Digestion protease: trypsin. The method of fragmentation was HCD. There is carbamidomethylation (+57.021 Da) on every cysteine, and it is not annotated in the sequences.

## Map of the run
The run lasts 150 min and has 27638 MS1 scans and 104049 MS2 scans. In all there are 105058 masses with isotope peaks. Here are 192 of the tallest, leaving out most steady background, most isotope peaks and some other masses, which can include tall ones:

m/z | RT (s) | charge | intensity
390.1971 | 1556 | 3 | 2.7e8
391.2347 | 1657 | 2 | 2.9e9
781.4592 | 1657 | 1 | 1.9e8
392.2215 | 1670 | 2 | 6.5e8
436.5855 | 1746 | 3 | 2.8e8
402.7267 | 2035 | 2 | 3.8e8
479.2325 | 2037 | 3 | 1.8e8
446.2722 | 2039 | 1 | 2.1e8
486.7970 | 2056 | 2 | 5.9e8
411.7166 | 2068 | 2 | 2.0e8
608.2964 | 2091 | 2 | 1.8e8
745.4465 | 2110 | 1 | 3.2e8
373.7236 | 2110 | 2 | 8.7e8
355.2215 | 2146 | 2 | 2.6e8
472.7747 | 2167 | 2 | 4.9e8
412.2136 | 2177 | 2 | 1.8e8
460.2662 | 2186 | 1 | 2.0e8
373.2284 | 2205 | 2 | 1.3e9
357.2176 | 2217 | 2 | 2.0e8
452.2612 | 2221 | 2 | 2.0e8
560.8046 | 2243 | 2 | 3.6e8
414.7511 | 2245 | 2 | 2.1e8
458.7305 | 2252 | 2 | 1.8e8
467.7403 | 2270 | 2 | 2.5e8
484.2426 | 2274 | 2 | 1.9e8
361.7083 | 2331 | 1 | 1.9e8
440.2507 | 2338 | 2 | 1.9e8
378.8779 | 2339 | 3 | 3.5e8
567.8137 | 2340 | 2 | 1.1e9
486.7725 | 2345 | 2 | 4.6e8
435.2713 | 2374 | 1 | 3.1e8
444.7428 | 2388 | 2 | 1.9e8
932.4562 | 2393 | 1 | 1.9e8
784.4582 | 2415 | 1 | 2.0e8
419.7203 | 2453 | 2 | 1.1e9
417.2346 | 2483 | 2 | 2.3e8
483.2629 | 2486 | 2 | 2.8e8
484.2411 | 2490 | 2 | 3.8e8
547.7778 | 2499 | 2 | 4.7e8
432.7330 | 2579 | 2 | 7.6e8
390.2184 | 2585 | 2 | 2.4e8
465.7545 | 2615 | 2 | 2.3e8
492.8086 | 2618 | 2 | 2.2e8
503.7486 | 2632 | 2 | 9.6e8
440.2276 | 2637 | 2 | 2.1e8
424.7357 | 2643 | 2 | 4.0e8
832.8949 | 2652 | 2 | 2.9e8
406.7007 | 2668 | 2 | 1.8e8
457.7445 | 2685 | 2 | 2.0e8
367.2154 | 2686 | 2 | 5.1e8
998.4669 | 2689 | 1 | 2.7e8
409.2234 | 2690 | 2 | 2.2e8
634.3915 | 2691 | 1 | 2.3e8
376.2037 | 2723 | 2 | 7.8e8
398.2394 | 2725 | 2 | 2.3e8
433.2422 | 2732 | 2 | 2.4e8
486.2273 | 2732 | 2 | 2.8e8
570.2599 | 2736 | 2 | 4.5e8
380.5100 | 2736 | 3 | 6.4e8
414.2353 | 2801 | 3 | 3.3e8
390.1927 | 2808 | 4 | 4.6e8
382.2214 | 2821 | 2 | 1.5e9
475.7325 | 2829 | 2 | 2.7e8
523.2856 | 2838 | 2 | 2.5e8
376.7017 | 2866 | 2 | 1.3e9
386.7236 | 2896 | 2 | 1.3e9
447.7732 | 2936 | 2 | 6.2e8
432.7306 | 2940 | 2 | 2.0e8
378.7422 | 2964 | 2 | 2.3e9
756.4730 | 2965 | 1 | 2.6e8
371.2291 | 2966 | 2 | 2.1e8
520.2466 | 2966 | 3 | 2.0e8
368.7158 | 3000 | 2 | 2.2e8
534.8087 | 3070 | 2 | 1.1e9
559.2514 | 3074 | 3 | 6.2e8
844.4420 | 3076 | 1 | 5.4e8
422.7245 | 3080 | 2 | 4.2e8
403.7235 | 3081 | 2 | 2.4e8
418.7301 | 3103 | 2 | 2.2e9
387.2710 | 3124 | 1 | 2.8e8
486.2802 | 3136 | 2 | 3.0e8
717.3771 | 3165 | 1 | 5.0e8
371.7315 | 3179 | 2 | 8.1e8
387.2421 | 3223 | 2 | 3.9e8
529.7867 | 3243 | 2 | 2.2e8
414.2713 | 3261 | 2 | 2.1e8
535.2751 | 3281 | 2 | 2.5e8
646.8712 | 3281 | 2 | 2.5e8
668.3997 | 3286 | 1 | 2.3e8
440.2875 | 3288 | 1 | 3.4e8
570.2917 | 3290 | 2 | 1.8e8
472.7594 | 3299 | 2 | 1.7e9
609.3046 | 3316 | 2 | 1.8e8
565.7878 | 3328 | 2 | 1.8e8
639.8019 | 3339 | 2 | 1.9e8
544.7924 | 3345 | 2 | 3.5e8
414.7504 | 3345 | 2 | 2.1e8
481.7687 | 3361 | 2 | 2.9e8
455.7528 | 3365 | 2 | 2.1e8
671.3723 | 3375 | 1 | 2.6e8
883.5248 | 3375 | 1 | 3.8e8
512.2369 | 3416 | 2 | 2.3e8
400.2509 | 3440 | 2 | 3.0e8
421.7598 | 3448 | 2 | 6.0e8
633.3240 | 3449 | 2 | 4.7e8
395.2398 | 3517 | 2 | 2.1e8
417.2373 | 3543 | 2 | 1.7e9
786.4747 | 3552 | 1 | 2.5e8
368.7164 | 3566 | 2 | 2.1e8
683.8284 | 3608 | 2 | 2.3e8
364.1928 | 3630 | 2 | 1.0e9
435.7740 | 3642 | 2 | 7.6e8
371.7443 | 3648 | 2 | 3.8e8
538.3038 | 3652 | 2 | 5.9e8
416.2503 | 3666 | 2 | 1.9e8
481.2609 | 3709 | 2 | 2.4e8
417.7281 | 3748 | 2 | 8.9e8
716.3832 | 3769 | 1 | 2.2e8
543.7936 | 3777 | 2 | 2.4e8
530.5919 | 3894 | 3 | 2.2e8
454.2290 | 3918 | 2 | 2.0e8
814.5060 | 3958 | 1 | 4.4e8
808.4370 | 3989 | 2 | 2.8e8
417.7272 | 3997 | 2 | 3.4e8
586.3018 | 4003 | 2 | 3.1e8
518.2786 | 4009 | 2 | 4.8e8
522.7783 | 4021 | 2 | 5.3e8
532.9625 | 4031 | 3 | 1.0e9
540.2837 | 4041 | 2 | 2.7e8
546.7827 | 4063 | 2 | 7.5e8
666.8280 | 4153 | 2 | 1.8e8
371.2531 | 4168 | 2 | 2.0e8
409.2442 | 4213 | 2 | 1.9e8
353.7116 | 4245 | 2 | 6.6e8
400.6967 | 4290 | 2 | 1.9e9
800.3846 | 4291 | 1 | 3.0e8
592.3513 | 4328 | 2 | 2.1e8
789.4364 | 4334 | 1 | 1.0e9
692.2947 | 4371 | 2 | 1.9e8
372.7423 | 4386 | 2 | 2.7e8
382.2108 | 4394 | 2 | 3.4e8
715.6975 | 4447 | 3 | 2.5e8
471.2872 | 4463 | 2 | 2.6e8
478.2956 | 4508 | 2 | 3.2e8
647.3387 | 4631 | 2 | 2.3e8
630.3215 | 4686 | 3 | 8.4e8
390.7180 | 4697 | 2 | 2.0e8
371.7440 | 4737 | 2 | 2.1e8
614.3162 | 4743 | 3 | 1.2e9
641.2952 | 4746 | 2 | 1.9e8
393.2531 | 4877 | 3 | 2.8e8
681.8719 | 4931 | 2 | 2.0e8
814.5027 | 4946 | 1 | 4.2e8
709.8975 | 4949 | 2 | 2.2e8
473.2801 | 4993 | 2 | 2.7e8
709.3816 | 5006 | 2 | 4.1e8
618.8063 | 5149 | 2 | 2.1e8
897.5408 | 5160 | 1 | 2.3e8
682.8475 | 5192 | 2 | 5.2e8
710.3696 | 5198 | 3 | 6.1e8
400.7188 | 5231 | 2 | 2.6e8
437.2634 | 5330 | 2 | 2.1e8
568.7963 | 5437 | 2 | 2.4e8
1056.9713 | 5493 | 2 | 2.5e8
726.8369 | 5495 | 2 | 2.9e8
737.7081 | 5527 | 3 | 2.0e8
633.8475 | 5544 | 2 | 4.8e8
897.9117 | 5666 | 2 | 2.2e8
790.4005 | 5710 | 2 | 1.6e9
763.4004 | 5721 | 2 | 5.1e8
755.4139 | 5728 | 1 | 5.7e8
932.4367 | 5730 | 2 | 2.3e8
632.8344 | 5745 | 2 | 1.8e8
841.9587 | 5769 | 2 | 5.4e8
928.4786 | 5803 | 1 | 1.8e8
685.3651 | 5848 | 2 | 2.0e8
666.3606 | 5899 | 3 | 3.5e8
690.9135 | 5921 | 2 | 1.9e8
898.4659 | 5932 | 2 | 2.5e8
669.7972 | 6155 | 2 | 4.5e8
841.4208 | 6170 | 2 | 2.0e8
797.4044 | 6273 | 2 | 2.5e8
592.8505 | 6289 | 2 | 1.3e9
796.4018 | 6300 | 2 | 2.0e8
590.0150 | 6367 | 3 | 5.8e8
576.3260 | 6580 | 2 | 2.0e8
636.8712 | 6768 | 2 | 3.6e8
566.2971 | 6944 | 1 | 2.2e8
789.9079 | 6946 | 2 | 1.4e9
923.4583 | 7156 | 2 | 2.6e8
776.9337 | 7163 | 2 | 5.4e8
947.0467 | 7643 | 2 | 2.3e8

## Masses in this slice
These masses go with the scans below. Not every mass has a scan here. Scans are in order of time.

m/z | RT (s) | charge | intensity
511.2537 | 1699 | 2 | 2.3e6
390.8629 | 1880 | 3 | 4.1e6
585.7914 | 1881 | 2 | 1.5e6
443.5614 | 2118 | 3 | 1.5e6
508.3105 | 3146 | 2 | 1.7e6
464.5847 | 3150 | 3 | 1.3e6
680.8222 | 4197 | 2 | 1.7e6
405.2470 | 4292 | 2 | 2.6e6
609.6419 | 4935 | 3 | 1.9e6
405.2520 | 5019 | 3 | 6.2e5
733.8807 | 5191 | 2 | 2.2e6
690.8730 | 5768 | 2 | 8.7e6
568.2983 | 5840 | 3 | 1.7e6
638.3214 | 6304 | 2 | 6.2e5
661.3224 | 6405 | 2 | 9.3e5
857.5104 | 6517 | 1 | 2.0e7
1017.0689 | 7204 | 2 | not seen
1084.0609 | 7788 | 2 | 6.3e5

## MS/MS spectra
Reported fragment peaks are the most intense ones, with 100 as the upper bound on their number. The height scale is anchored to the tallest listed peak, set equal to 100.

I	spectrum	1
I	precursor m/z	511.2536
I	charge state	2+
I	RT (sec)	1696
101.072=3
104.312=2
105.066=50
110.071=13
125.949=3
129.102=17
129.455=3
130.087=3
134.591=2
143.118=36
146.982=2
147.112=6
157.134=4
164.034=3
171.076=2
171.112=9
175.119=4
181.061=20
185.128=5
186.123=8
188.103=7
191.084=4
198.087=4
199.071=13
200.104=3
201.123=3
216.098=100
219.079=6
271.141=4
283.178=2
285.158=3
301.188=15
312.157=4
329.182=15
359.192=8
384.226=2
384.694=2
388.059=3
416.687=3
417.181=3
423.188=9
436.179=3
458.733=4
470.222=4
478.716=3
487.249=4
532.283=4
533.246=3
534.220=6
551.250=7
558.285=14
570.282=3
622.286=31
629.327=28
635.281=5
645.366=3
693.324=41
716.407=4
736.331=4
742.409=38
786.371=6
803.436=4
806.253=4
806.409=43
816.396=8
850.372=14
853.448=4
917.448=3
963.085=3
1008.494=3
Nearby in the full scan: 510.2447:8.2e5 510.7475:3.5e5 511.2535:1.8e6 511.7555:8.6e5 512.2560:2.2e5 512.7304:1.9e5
First choice: SQLAAQM(ox)EK
Match probability: 99%
Not ruled out: n/a
Ions assigned: [(216.098, "b2"), (806.409, "y7"), (693.324, "y6"), (742.409, "y7-CH4SO"), (622.286, "y5"), (629.327, "y6-CH4SO"), (129.102, "y1-H2O"), (329.182, "b3"), (301.188, "a3"), (558.285, "y5-CH4SO"), (199.071, "b2-NH3"), (423.188, "y3"), (359.192, "y3-CH4SO"), (188.103, "a2"), (551.250, "y4"), (534.220, "y4-NH3"), (147.112, "y1"), (185.128, "internal LA"), (157.134, "internal LA-CO"), (198.087, "b2-H2O"), (271.141, "internal AAQ"), (458.733, "y8-H2O(2+)"), (487.249, "y4-CH4SO"), (312.157, "b3-NH3"), (917.448, "y8-NH3"), (200.104, "internal AQ"), (101.072, "Imm-Q"), (130.087, "y1-NH3"), (384.226, "internal QLAA")]

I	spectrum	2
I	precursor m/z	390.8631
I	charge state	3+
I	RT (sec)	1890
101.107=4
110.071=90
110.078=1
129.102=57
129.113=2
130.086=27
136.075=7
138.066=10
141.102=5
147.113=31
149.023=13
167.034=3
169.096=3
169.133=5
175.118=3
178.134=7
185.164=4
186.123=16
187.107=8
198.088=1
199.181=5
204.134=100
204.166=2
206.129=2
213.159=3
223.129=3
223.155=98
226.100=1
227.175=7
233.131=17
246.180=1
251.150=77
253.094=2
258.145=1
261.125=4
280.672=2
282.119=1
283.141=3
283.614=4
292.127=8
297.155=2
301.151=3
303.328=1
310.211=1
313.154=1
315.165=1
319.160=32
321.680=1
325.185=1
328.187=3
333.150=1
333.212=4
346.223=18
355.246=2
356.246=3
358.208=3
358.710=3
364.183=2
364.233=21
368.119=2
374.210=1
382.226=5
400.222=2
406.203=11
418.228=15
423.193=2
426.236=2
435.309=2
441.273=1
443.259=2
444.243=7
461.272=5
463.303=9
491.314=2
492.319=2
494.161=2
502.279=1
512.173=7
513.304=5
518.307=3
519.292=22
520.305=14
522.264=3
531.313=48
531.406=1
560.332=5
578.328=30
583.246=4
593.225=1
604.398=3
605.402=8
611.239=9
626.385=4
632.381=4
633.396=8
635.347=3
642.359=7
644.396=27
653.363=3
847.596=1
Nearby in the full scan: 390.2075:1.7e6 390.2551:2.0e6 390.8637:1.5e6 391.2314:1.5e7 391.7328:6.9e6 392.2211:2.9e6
First choice: GSHDDVVQSVK
Match probability: 99%
Not ruled out: n/a
Ions assigned: [(110.071, "Imm-H"), (129.102, "y1-H2O"), (147.113, "y1"), (130.086, "y1-NH3"), (611.239, "b6"), (512.173, "b5"), (444.243, "y4-NH3"), (461.272, "y4"), (333.212, "y3"), (583.246, "a6"), (101.107, "Imm-K"), (494.161, "b5-H2O"), (443.259, "y4-H2O"), (280.672, "y5(2+)"), (593.225, "b6-H2O"), (246.180, "y2"), (282.119, "b3")]
Probably co-isolated: HIIVDGK (2+), giving y2 204.134, b2 251.150, y3 319.160, b3 364.233, y4 418.228, b4 463.303, y5 531.313, b5 578.328, b6 635.347, y6 644.396

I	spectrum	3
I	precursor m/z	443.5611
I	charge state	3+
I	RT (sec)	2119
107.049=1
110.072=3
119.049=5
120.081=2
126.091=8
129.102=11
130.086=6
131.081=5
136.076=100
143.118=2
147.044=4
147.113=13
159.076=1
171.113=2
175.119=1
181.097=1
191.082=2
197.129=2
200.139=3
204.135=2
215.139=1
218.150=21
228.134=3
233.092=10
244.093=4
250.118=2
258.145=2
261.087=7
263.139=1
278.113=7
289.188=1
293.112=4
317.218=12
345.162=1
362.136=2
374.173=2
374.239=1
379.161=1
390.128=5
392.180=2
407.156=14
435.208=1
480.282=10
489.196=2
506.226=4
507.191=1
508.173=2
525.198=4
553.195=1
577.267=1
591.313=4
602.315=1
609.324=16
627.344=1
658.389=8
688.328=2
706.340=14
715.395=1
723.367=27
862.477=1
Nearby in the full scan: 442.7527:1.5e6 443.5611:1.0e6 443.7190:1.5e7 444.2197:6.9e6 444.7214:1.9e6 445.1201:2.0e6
First choice: SAGNHAQGVAFAAK
Match probability: 75%
Not ruled out: something else (prob. 25%)
Ions assigned: [(218.150, "y2"), (147.113, "y1"), (129.102, "y1-H2O"), (130.086, "y1-NH3"), (131.081, "a2"), (110.072, "Imm-H"), (200.139, "y2-H2O"), (120.081, "Imm-F"), (159.076, "b2"), (862.477, "y9"), (289.188, "y3")]

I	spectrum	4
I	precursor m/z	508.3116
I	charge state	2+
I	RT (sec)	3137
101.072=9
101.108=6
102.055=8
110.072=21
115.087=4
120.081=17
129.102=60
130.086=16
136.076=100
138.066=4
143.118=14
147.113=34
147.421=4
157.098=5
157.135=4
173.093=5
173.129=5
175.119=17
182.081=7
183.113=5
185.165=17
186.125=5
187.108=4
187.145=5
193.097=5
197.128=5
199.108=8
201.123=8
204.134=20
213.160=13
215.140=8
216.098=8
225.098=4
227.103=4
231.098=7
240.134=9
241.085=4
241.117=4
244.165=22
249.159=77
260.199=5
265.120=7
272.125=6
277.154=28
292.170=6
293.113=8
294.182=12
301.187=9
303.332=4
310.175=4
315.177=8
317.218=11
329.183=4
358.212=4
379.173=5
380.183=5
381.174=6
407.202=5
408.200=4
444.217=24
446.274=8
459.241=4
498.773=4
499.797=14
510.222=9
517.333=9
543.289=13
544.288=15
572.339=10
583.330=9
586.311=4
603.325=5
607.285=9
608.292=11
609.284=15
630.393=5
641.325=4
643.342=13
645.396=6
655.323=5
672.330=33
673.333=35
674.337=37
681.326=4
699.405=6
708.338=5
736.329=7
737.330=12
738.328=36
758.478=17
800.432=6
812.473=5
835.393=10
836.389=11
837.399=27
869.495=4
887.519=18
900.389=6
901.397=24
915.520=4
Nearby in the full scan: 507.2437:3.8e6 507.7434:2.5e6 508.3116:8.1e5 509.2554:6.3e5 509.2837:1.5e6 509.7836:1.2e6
First choice: KELQSLLGK
Match probability: 99%
Not ruled out: n/a
Ions assigned: [(129.102, "y1-H2O"), (147.113, "y1"), (204.134, "y2"), (887.519, "y8"), (758.478, "y7"), (130.086, "y1-NH3"), (499.797, "prec-NH3(2+)"), (317.218, "y3"), (101.072, "Imm-Q"), (517.333, "y5"), (240.134, "b2-H2O"), (102.055, "Imm-E"), (101.108, "a1"), (699.405, "b6"), (645.396, "y6"), (186.125, "y2-H2O"), (812.473, "b7"), (241.117, "b2-NH3"), (869.495, "b8"), (187.108, "y2-NH3"), (586.311, "b5")]

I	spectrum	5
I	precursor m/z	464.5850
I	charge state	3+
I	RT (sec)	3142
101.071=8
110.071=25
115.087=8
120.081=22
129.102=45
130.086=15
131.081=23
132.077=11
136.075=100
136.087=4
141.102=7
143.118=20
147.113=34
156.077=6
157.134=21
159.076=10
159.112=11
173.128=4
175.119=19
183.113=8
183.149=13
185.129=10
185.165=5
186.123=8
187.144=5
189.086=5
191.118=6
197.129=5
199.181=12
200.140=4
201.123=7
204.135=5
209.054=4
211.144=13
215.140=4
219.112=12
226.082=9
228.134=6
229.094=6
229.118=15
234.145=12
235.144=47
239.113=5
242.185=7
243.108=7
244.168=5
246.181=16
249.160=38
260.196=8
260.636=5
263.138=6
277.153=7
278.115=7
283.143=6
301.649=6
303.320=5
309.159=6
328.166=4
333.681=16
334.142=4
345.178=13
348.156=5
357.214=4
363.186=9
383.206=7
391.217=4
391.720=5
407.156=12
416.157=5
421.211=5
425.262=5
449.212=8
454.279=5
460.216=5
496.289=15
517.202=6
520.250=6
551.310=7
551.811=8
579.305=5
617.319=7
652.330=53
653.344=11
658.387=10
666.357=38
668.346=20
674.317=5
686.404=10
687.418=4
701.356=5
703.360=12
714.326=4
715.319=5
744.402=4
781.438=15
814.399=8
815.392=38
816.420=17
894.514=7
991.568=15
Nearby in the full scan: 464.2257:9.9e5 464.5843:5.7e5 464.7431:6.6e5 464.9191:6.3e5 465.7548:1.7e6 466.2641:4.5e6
First choice: SANQPLINEHLR
Match probability: 90%
Not ruled out: n/a
Ions assigned: [(110.071, "Imm-H"), (131.081, "a2"), (668.346, "y5"), (175.119, "y1"), (496.289, "y8(2+)"), (991.568, "y8"), (159.076, "b2"), (551.811, "y9-H2O(2+) iso1"), (101.071, "Imm-Q"), (551.310, "y9-H2O(2+)"), (894.514, "y7"), (425.262, "y3"), (391.217, "y6(2+)")]

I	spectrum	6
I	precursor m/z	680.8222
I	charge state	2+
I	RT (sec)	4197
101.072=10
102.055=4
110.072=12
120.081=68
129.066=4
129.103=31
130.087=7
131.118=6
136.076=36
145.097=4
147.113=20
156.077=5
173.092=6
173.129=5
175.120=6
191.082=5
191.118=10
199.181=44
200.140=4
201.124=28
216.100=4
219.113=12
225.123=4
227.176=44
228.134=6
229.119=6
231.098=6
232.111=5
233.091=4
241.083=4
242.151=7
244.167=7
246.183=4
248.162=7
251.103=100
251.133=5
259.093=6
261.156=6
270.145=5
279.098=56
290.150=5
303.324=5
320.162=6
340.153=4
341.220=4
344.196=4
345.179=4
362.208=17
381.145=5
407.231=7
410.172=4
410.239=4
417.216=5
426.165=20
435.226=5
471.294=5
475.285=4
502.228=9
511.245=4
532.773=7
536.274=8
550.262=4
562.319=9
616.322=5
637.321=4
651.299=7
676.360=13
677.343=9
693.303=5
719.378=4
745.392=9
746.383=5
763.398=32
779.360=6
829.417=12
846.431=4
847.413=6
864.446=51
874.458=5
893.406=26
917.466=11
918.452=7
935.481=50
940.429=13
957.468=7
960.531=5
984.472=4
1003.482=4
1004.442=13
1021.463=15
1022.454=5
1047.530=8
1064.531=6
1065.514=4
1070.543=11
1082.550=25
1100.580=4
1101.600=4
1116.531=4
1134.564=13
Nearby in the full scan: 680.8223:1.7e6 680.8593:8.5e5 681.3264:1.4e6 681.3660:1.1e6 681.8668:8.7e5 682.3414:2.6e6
First choice: DYFATSNSLNTK
Match probability: 99%
Not ruled out: n/a
Ions assigned: [(251.103, "a2"), (120.081, "Imm-F"), (279.098, "b2"), (864.446, "y8"), (935.481, "y9"), (136.076, "Imm-Y"), (763.398, "y7"), (129.103, "y1-H2O"), (201.124, "internal SL"), (1082.550, "y10"), (147.113, "y1"), (426.165, "b3"), (362.208, "y3"), (676.360, "y6"), (219.113, "internal FA"), (917.466, "y9-H2O"), (191.118, "internal FA-CO"), (562.319, "y5"), (745.392, "y7-H2O"), (248.162, "y2"), (918.452, "y9-NH3"), (532.773, "y10-H2O(2+)"), (130.087, "y1-NH3"), (847.413, "y8-NH3"), (228.134, "internal LN"), (173.092, "internal AT"), (1064.531, "y10-H2O"), (320.162, "internal FAT"), (173.129, "internal SL-CO"), (200.140, "internal LN-CO"), (216.100, "internal NT"), (345.179, "y3-NH3"), (846.431, "y8-H2O"), (344.196, "y3-H2O"), (145.097, "internal AT-CO"), (475.285, "y4"), (1065.514, "y10-NH3")]

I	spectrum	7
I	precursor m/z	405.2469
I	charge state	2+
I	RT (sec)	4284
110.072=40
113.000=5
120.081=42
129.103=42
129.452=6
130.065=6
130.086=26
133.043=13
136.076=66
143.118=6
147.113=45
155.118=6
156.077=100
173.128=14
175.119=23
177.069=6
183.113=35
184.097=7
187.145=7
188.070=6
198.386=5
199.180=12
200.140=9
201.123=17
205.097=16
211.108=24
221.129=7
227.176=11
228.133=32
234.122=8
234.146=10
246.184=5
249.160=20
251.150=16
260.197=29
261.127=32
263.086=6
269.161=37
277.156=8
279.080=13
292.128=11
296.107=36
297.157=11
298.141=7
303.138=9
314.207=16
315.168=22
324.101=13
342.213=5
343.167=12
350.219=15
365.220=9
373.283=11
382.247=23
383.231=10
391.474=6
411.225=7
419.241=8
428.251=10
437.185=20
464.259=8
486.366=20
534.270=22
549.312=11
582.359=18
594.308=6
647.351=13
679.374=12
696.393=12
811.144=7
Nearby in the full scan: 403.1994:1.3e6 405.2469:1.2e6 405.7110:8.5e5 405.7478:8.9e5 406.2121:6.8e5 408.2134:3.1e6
First choice: LNSILLH
Match probability: 99%
Not ruled out: n/a
Ions assigned: [(156.077, "y1"), (110.072, "Imm-H"), (269.161, "y2"), (228.133, "b2"), (211.108, "b2-NH3"), (382.247, "y3"), (315.168, "b3"), (582.359, "y5"), (251.150, "y2-H2O"), (314.207, "internal SIL"), (679.374, "y6-NH3"), (696.393, "y6"), (297.157, "b3-H2O"), (428.251, "b4"), (200.140, "a2"), (298.141, "b3-NH3"), (411.225, "b4-NH3")]

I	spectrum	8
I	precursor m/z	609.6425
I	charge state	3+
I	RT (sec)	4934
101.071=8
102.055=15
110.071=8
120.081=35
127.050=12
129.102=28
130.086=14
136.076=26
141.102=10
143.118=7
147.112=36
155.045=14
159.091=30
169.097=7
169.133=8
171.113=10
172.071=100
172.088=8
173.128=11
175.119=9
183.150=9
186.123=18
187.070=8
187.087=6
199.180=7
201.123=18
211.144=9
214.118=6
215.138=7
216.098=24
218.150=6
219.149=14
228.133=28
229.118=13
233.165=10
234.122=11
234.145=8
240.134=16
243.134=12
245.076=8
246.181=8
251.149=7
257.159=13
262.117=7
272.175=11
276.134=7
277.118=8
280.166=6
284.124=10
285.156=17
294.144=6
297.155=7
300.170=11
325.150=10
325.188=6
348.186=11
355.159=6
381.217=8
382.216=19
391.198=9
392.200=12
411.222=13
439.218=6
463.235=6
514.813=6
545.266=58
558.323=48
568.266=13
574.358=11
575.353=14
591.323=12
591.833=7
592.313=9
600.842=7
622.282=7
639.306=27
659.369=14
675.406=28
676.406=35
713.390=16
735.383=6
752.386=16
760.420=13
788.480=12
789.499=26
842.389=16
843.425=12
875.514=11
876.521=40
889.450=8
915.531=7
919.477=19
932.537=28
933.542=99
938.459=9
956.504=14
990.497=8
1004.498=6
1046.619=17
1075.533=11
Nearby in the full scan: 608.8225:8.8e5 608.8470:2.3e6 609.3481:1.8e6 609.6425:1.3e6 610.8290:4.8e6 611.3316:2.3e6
First choice: APADVNAIADETTPLNSK
Match probability: 99%
Not ruled out: n/a
Ions assigned: [(558.323, "y5"), (147.112, "y1"), (129.102, "y1-H2O"), (639.306, "b7"), (752.386, "b8"), (240.134, "b3"), (102.055, "Imm-E"), (130.086, "y1-NH3"), (659.369, "y6"), (760.420, "y7"), (568.266, "b6"), (1075.533, "y10"), (348.186, "y3"), (141.102, "a2"), (938.459, "b10"), (234.145, "y2"), (889.450, "y8"), (169.097, "b2"), (622.282, "b7-NH3"), (1004.498, "y9"), (355.159, "b4")]
Probably co-isolated: GNLGSLTSQLVK (2+), giving b2 172.071, y2 246.181, b3 285.156, y5 574.358, y6 675.406, y7 788.480, y8 875.514, y9 932.537

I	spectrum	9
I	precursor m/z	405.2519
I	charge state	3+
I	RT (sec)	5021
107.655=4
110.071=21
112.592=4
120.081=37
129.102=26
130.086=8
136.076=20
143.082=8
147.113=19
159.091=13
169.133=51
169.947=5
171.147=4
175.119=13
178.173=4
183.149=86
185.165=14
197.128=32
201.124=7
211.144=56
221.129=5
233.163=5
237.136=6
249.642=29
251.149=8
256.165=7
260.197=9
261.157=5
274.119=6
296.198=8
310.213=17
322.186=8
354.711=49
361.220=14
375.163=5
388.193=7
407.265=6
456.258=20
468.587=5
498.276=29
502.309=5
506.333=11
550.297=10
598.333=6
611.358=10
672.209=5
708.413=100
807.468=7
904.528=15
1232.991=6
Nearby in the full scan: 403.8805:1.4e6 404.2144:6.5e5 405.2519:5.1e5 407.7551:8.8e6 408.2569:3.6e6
First choice: PIVPVPIHVSR
Match probability: 99%
Not ruled out: n/a
Ions assigned: [(708.413, "y6"), (183.149, "a2"), (211.144, "b2"), (169.133, "internal VP-CO"), (354.711, "y6(2+)"), (197.128, "internal VP"), (498.276, "y4"), (249.642, "y4(2+)"), (110.071, "Imm-H"), (310.213, "b3"), (904.528, "y8"), (361.220, "y3"), (175.119, "y1"), (506.333, "b5"), (611.358, "y5"), (296.198, "internal VPV"), (251.149, "internal IH"), (407.265, "b4"), (237.136, "internal HV"), (502.309, "y9(2+)")]

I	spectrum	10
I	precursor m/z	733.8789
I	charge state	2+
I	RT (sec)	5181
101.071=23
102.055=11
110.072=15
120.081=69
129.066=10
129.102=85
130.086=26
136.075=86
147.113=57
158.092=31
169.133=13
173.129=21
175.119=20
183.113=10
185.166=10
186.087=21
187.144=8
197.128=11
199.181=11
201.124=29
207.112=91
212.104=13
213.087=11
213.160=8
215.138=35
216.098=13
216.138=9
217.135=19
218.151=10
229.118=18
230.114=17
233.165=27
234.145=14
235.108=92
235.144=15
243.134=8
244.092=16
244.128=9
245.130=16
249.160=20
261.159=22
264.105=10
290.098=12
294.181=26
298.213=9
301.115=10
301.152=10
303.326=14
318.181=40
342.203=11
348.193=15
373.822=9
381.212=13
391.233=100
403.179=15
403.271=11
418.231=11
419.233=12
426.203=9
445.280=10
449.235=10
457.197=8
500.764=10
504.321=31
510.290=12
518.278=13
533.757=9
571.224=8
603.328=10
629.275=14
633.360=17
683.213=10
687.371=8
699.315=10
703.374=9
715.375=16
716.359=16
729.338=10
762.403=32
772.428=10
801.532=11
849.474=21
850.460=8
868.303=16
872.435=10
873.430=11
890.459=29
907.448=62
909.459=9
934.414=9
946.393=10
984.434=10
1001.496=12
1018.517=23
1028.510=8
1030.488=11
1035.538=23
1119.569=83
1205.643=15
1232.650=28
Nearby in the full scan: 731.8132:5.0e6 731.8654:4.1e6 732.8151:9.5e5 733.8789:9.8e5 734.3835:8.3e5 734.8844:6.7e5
First choice: AYITQQEELPFK
Match probability: 99%
Not ruled out: n/a
Ions assigned: [(391.233, "y3"), (235.108, "b2"), (207.112, "a2"), (136.075, "Imm-Y"), (129.102, "y1-H2O"), (1119.569, "y9"), (120.081, "Imm-F"), (147.113, "y1"), (215.138, "internal IT"), (762.403, "y6"), (504.321, "y4"), (890.459, "y7"), (1232.650, "y10"), (294.181, "y2"), (130.086, "y1-NH3"), (1018.517, "y8"), (101.071, "Imm-Q"), (217.135, "internal PF-CO"), (633.360, "y5"), (230.114, "internal TQ"), (245.130, "internal PF"), (348.193, "b3"), (212.104, "internal TQ-H2O"), (1001.496, "y8-NH3"), (873.430, "y7-NH3"), (197.128, "internal IT-H2O"), (102.055, "Imm-E"), (449.235, "b4"), (243.134, "internal EL"), (187.144, "internal IT-CO")]

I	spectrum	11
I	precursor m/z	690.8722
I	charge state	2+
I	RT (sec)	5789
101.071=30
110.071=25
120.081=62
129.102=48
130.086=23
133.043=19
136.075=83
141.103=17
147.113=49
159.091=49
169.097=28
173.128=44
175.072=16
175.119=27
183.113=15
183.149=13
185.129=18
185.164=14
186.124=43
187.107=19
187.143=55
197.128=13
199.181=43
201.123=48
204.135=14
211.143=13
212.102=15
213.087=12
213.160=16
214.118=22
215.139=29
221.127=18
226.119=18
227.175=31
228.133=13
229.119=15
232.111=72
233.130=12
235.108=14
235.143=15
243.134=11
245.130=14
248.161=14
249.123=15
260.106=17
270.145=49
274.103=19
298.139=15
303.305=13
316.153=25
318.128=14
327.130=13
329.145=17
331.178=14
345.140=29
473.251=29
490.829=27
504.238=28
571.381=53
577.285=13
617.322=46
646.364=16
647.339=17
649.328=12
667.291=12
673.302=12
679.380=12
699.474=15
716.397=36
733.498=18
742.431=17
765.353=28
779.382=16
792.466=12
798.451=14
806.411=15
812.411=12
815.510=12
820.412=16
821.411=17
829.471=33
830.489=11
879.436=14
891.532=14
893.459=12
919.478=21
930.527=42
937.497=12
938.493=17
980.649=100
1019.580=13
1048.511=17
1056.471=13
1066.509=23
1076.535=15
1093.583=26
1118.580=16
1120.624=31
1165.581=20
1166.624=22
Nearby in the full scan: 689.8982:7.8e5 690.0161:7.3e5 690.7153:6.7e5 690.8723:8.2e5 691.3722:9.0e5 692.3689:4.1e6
First choice: SSLYTLVINDAGK
Match probability: 99%
Not ruled out: n/a
Ions assigned: [(136.075, "Imm-Y"), (147.113, "y1"), (270.145, "b3-H2O"), (129.102, "y1-H2O"), (617.322, "y6"), (186.124, "y2-H2O"), (930.527, "y9"), (716.397, "y7"), (829.471, "y8"), (504.238, "y5"), (1093.583, "y10"), (130.086, "y1-NH3"), (187.107, "y2-NH3"), (647.339, "b6-H2O"), (175.072, "b2"), (204.135, "y2")]

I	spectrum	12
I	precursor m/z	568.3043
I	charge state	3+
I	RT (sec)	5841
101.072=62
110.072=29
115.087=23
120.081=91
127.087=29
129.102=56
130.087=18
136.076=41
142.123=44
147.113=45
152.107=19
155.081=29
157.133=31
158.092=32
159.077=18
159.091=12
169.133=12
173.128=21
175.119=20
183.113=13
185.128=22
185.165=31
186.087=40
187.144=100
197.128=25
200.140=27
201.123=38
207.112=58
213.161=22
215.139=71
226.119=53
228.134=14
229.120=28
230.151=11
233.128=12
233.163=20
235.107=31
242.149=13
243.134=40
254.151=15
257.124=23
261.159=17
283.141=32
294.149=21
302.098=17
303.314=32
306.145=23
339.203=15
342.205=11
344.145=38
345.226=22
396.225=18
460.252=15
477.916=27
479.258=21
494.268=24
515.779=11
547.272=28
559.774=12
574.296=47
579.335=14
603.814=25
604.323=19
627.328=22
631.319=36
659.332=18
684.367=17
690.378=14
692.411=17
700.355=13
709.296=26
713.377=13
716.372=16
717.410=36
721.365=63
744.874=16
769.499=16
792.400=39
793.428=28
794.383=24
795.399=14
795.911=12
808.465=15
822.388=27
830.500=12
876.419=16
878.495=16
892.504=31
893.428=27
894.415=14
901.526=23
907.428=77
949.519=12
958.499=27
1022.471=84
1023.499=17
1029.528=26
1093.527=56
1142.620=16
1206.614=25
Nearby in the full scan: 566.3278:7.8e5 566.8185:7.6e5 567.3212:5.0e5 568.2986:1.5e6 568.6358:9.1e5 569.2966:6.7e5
First choice: LTGPQLADLYHSLM(ox)K
Match probability: 90%
Not ruled out: n/a
Ions assigned: [(187.144, "a2"), (215.139, "b2"), (101.072, "Imm-Q"), (1093.527, "y9"), (129.102, "y1-H2O"), (147.113, "y1"), (136.076, "Imm-Y"), (631.319, "y5"), (283.141, "internal GPQ"), (110.072, "Imm-H"), (547.272, "y9(2+)"), (477.916, "y12(3+)"), (958.499, "y8-CH4SO"), (197.128, "b2-H2O"), (603.814, "y10(2+)"), (1206.614, "y10"), (494.268, "y4"), (794.383, "y6"), (479.258, "b5-H2O"), (294.149, "y2"), (659.332, "y11-NH3(2+)"), (130.087, "y1-NH3"), (396.225, "internal GPQL"), (684.367, "y12-CH4SO(2+)"), (716.372, "y12(2+)"), (744.874, "y13(2+)"), (1142.620, "y10-CH4SO"), (254.151, "b3-H2O"), (339.203, "internal PQL"), (795.399, "y14(2+)"), (230.151, "y2-CH4SO")]

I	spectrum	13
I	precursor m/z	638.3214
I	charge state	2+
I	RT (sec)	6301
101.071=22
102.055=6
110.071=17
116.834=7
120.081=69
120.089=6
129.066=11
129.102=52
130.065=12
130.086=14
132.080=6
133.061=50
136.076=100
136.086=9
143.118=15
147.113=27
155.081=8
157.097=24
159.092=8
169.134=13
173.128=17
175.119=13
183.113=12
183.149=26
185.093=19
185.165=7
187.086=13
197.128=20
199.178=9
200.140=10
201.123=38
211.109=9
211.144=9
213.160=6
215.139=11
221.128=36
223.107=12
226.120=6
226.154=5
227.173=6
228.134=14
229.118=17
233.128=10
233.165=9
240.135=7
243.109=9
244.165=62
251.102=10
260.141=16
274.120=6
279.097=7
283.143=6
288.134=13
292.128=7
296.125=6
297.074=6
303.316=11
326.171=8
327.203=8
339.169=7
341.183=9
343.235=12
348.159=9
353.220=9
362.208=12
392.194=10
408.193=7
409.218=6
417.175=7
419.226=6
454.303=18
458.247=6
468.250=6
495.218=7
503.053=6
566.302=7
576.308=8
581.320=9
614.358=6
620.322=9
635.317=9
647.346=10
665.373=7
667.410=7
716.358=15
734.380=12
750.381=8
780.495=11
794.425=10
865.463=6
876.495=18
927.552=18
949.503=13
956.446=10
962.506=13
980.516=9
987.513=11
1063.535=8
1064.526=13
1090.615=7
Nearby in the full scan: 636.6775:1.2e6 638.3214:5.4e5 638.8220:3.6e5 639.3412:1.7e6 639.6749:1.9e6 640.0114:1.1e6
First choice: LDPIHAFVSYN
Match probability: 80%
Not ruled out: something else (prob. 20%)
Ions assigned: [(136.076, "Imm-Y"), (120.081, "Imm-F"), (133.061, "y1"), (201.123, "a2"), (229.118, "b2"), (110.071, "Imm-H"), (962.506, "b9-H2O"), (794.425, "b7"), (647.346, "b6"), (211.109, "b2-H2O"), (980.516, "b9"), (326.171, "b3"), (576.308, "b5"), (665.373, "internal PIHAFV"), (279.097, "y2-NH3"), (296.125, "y2")]

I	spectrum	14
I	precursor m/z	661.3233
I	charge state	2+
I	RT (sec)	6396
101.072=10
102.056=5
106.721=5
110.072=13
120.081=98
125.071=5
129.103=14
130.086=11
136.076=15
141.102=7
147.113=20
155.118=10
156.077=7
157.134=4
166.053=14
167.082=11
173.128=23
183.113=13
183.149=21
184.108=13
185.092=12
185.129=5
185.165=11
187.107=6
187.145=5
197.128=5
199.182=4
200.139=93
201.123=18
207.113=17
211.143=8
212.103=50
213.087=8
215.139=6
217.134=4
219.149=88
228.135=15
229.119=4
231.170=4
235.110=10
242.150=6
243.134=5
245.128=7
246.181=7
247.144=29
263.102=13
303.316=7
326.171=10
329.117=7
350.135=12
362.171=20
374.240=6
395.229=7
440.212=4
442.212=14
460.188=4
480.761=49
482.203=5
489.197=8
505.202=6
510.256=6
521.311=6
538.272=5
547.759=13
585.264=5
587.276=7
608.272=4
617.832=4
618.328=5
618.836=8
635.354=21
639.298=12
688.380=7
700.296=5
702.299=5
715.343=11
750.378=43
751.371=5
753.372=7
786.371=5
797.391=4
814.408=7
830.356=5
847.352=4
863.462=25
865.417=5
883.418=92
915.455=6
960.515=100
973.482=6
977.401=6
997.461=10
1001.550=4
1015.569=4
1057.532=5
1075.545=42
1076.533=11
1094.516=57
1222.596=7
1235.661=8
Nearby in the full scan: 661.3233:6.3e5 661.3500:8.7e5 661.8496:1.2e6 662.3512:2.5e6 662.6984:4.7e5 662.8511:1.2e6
First choice: NIPNPFEDFTK
Match probability: 99%
Not ruled out: n/a
Ions assigned: [(120.081, "Imm-F"), (200.139, "a2"), (883.418, "y7"), (1094.516, "y9"), (147.113, "y1"), (228.135, "b2"), (442.212, "y7(2+)"), (129.103, "y1-H2O"), (547.759, "y9(2+)"), (639.298, "y5"), (130.086, "y1-NH3"), (997.461, "y8"), (489.197, "internal PFED"), (395.229, "y3"), (510.256, "y4"), (865.417, "y7-H2O"), (585.264, "internal PNPFE"), (700.296, "internal PNPFED"), (786.371, "y6"), (102.056, "Imm-E")]

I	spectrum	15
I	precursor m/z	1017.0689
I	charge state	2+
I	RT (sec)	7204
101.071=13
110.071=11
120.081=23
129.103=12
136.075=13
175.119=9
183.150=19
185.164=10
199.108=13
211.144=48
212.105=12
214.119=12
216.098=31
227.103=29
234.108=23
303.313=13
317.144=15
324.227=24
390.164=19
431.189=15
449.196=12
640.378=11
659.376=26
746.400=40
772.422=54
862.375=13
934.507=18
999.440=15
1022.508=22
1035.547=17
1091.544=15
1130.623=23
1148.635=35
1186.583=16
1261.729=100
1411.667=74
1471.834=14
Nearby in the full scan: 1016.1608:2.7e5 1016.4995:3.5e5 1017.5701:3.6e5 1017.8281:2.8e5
First choice: VNVIGGHSGITIIPLISQTN
Match probability: 90%
Not ruled out: n/a
Ions assigned: [(1261.729, "b13"), (772.422, "y7"), (211.144, "internal IP"), (746.400, "b8-H2O"), (1148.635, "b12"), (216.098, "y2-H2O"), (324.227, "internal IIP"), (234.108, "y2"), (1130.623, "b12-H2O"), (183.150, "internal IP-CO"), (934.507, "b10"), (1035.547, "b11"), (431.189, "y4-H2O"), (317.144, "internal SQT"), (1471.834, "b15"), (101.071, "Imm-Q"), (214.119, "b2"), (449.196, "y4"), (110.071, "Imm-H")]

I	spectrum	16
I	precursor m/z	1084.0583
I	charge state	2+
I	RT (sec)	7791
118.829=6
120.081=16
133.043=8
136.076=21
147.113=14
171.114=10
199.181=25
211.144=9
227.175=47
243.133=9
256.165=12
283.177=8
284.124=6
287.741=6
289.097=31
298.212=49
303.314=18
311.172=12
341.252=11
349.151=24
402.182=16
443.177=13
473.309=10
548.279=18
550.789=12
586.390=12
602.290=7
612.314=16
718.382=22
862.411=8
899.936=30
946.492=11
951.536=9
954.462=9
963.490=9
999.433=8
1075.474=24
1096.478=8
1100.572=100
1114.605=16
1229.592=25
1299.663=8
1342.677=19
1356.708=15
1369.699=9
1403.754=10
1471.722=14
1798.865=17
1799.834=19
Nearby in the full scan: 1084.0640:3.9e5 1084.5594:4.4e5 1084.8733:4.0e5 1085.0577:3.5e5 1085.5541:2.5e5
First choice: LLAAPTEDGGQYSMFLNLVK
Match probability: 99%
Not ruled out: n/a
Ions assigned: [(298.212, "b3"), (227.175, "b2"), (899.936, "y16(2+)"), (199.181, "a2"), (349.151, "internal GQY"), (136.076, "Imm-Y"), (1798.865, "y16"), (120.081, "Imm-F"), (1114.605, "y9"), (1356.708, "y12"), (1471.722, "y13"), (147.113, "y1"), (443.177, "internal PTED"), (586.390, "y5"), (256.165, "internal LAA"), (341.252, "y3-H2O"), (473.309, "y4"), (951.536, "y8"), (1299.663, "y11")]

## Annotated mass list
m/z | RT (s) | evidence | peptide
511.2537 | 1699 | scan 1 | SQLAAQM(ox)EK
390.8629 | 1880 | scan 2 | GSHDDVVQSVK
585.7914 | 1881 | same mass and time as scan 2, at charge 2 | GSHDDVVQSVK
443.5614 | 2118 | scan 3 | SAGNHAQGVAFAAK (uncertain)
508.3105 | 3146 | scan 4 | KELQSLLGK
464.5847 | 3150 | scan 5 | SANQPLINEHLR
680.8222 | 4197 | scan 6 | DYFATSNSLNTK
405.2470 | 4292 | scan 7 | LNSILLH
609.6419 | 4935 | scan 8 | APADVNAIADETTPLNSK
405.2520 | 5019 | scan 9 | PIVPVPIHVSR
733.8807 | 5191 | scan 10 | AYITQQEELPFK
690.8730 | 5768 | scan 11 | SSLYTLVINDAGK
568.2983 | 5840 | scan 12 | LTGPQLADLYHSLM(ox)K
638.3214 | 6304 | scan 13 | LDPIHAFVSYN (uncertain)
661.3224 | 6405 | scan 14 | NIPNPFEDFTK
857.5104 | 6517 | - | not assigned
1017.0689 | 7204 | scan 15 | VNVIGGHSGITIIPLISQTN
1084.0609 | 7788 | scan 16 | LLAAPTEDGGQYSMFLNLVK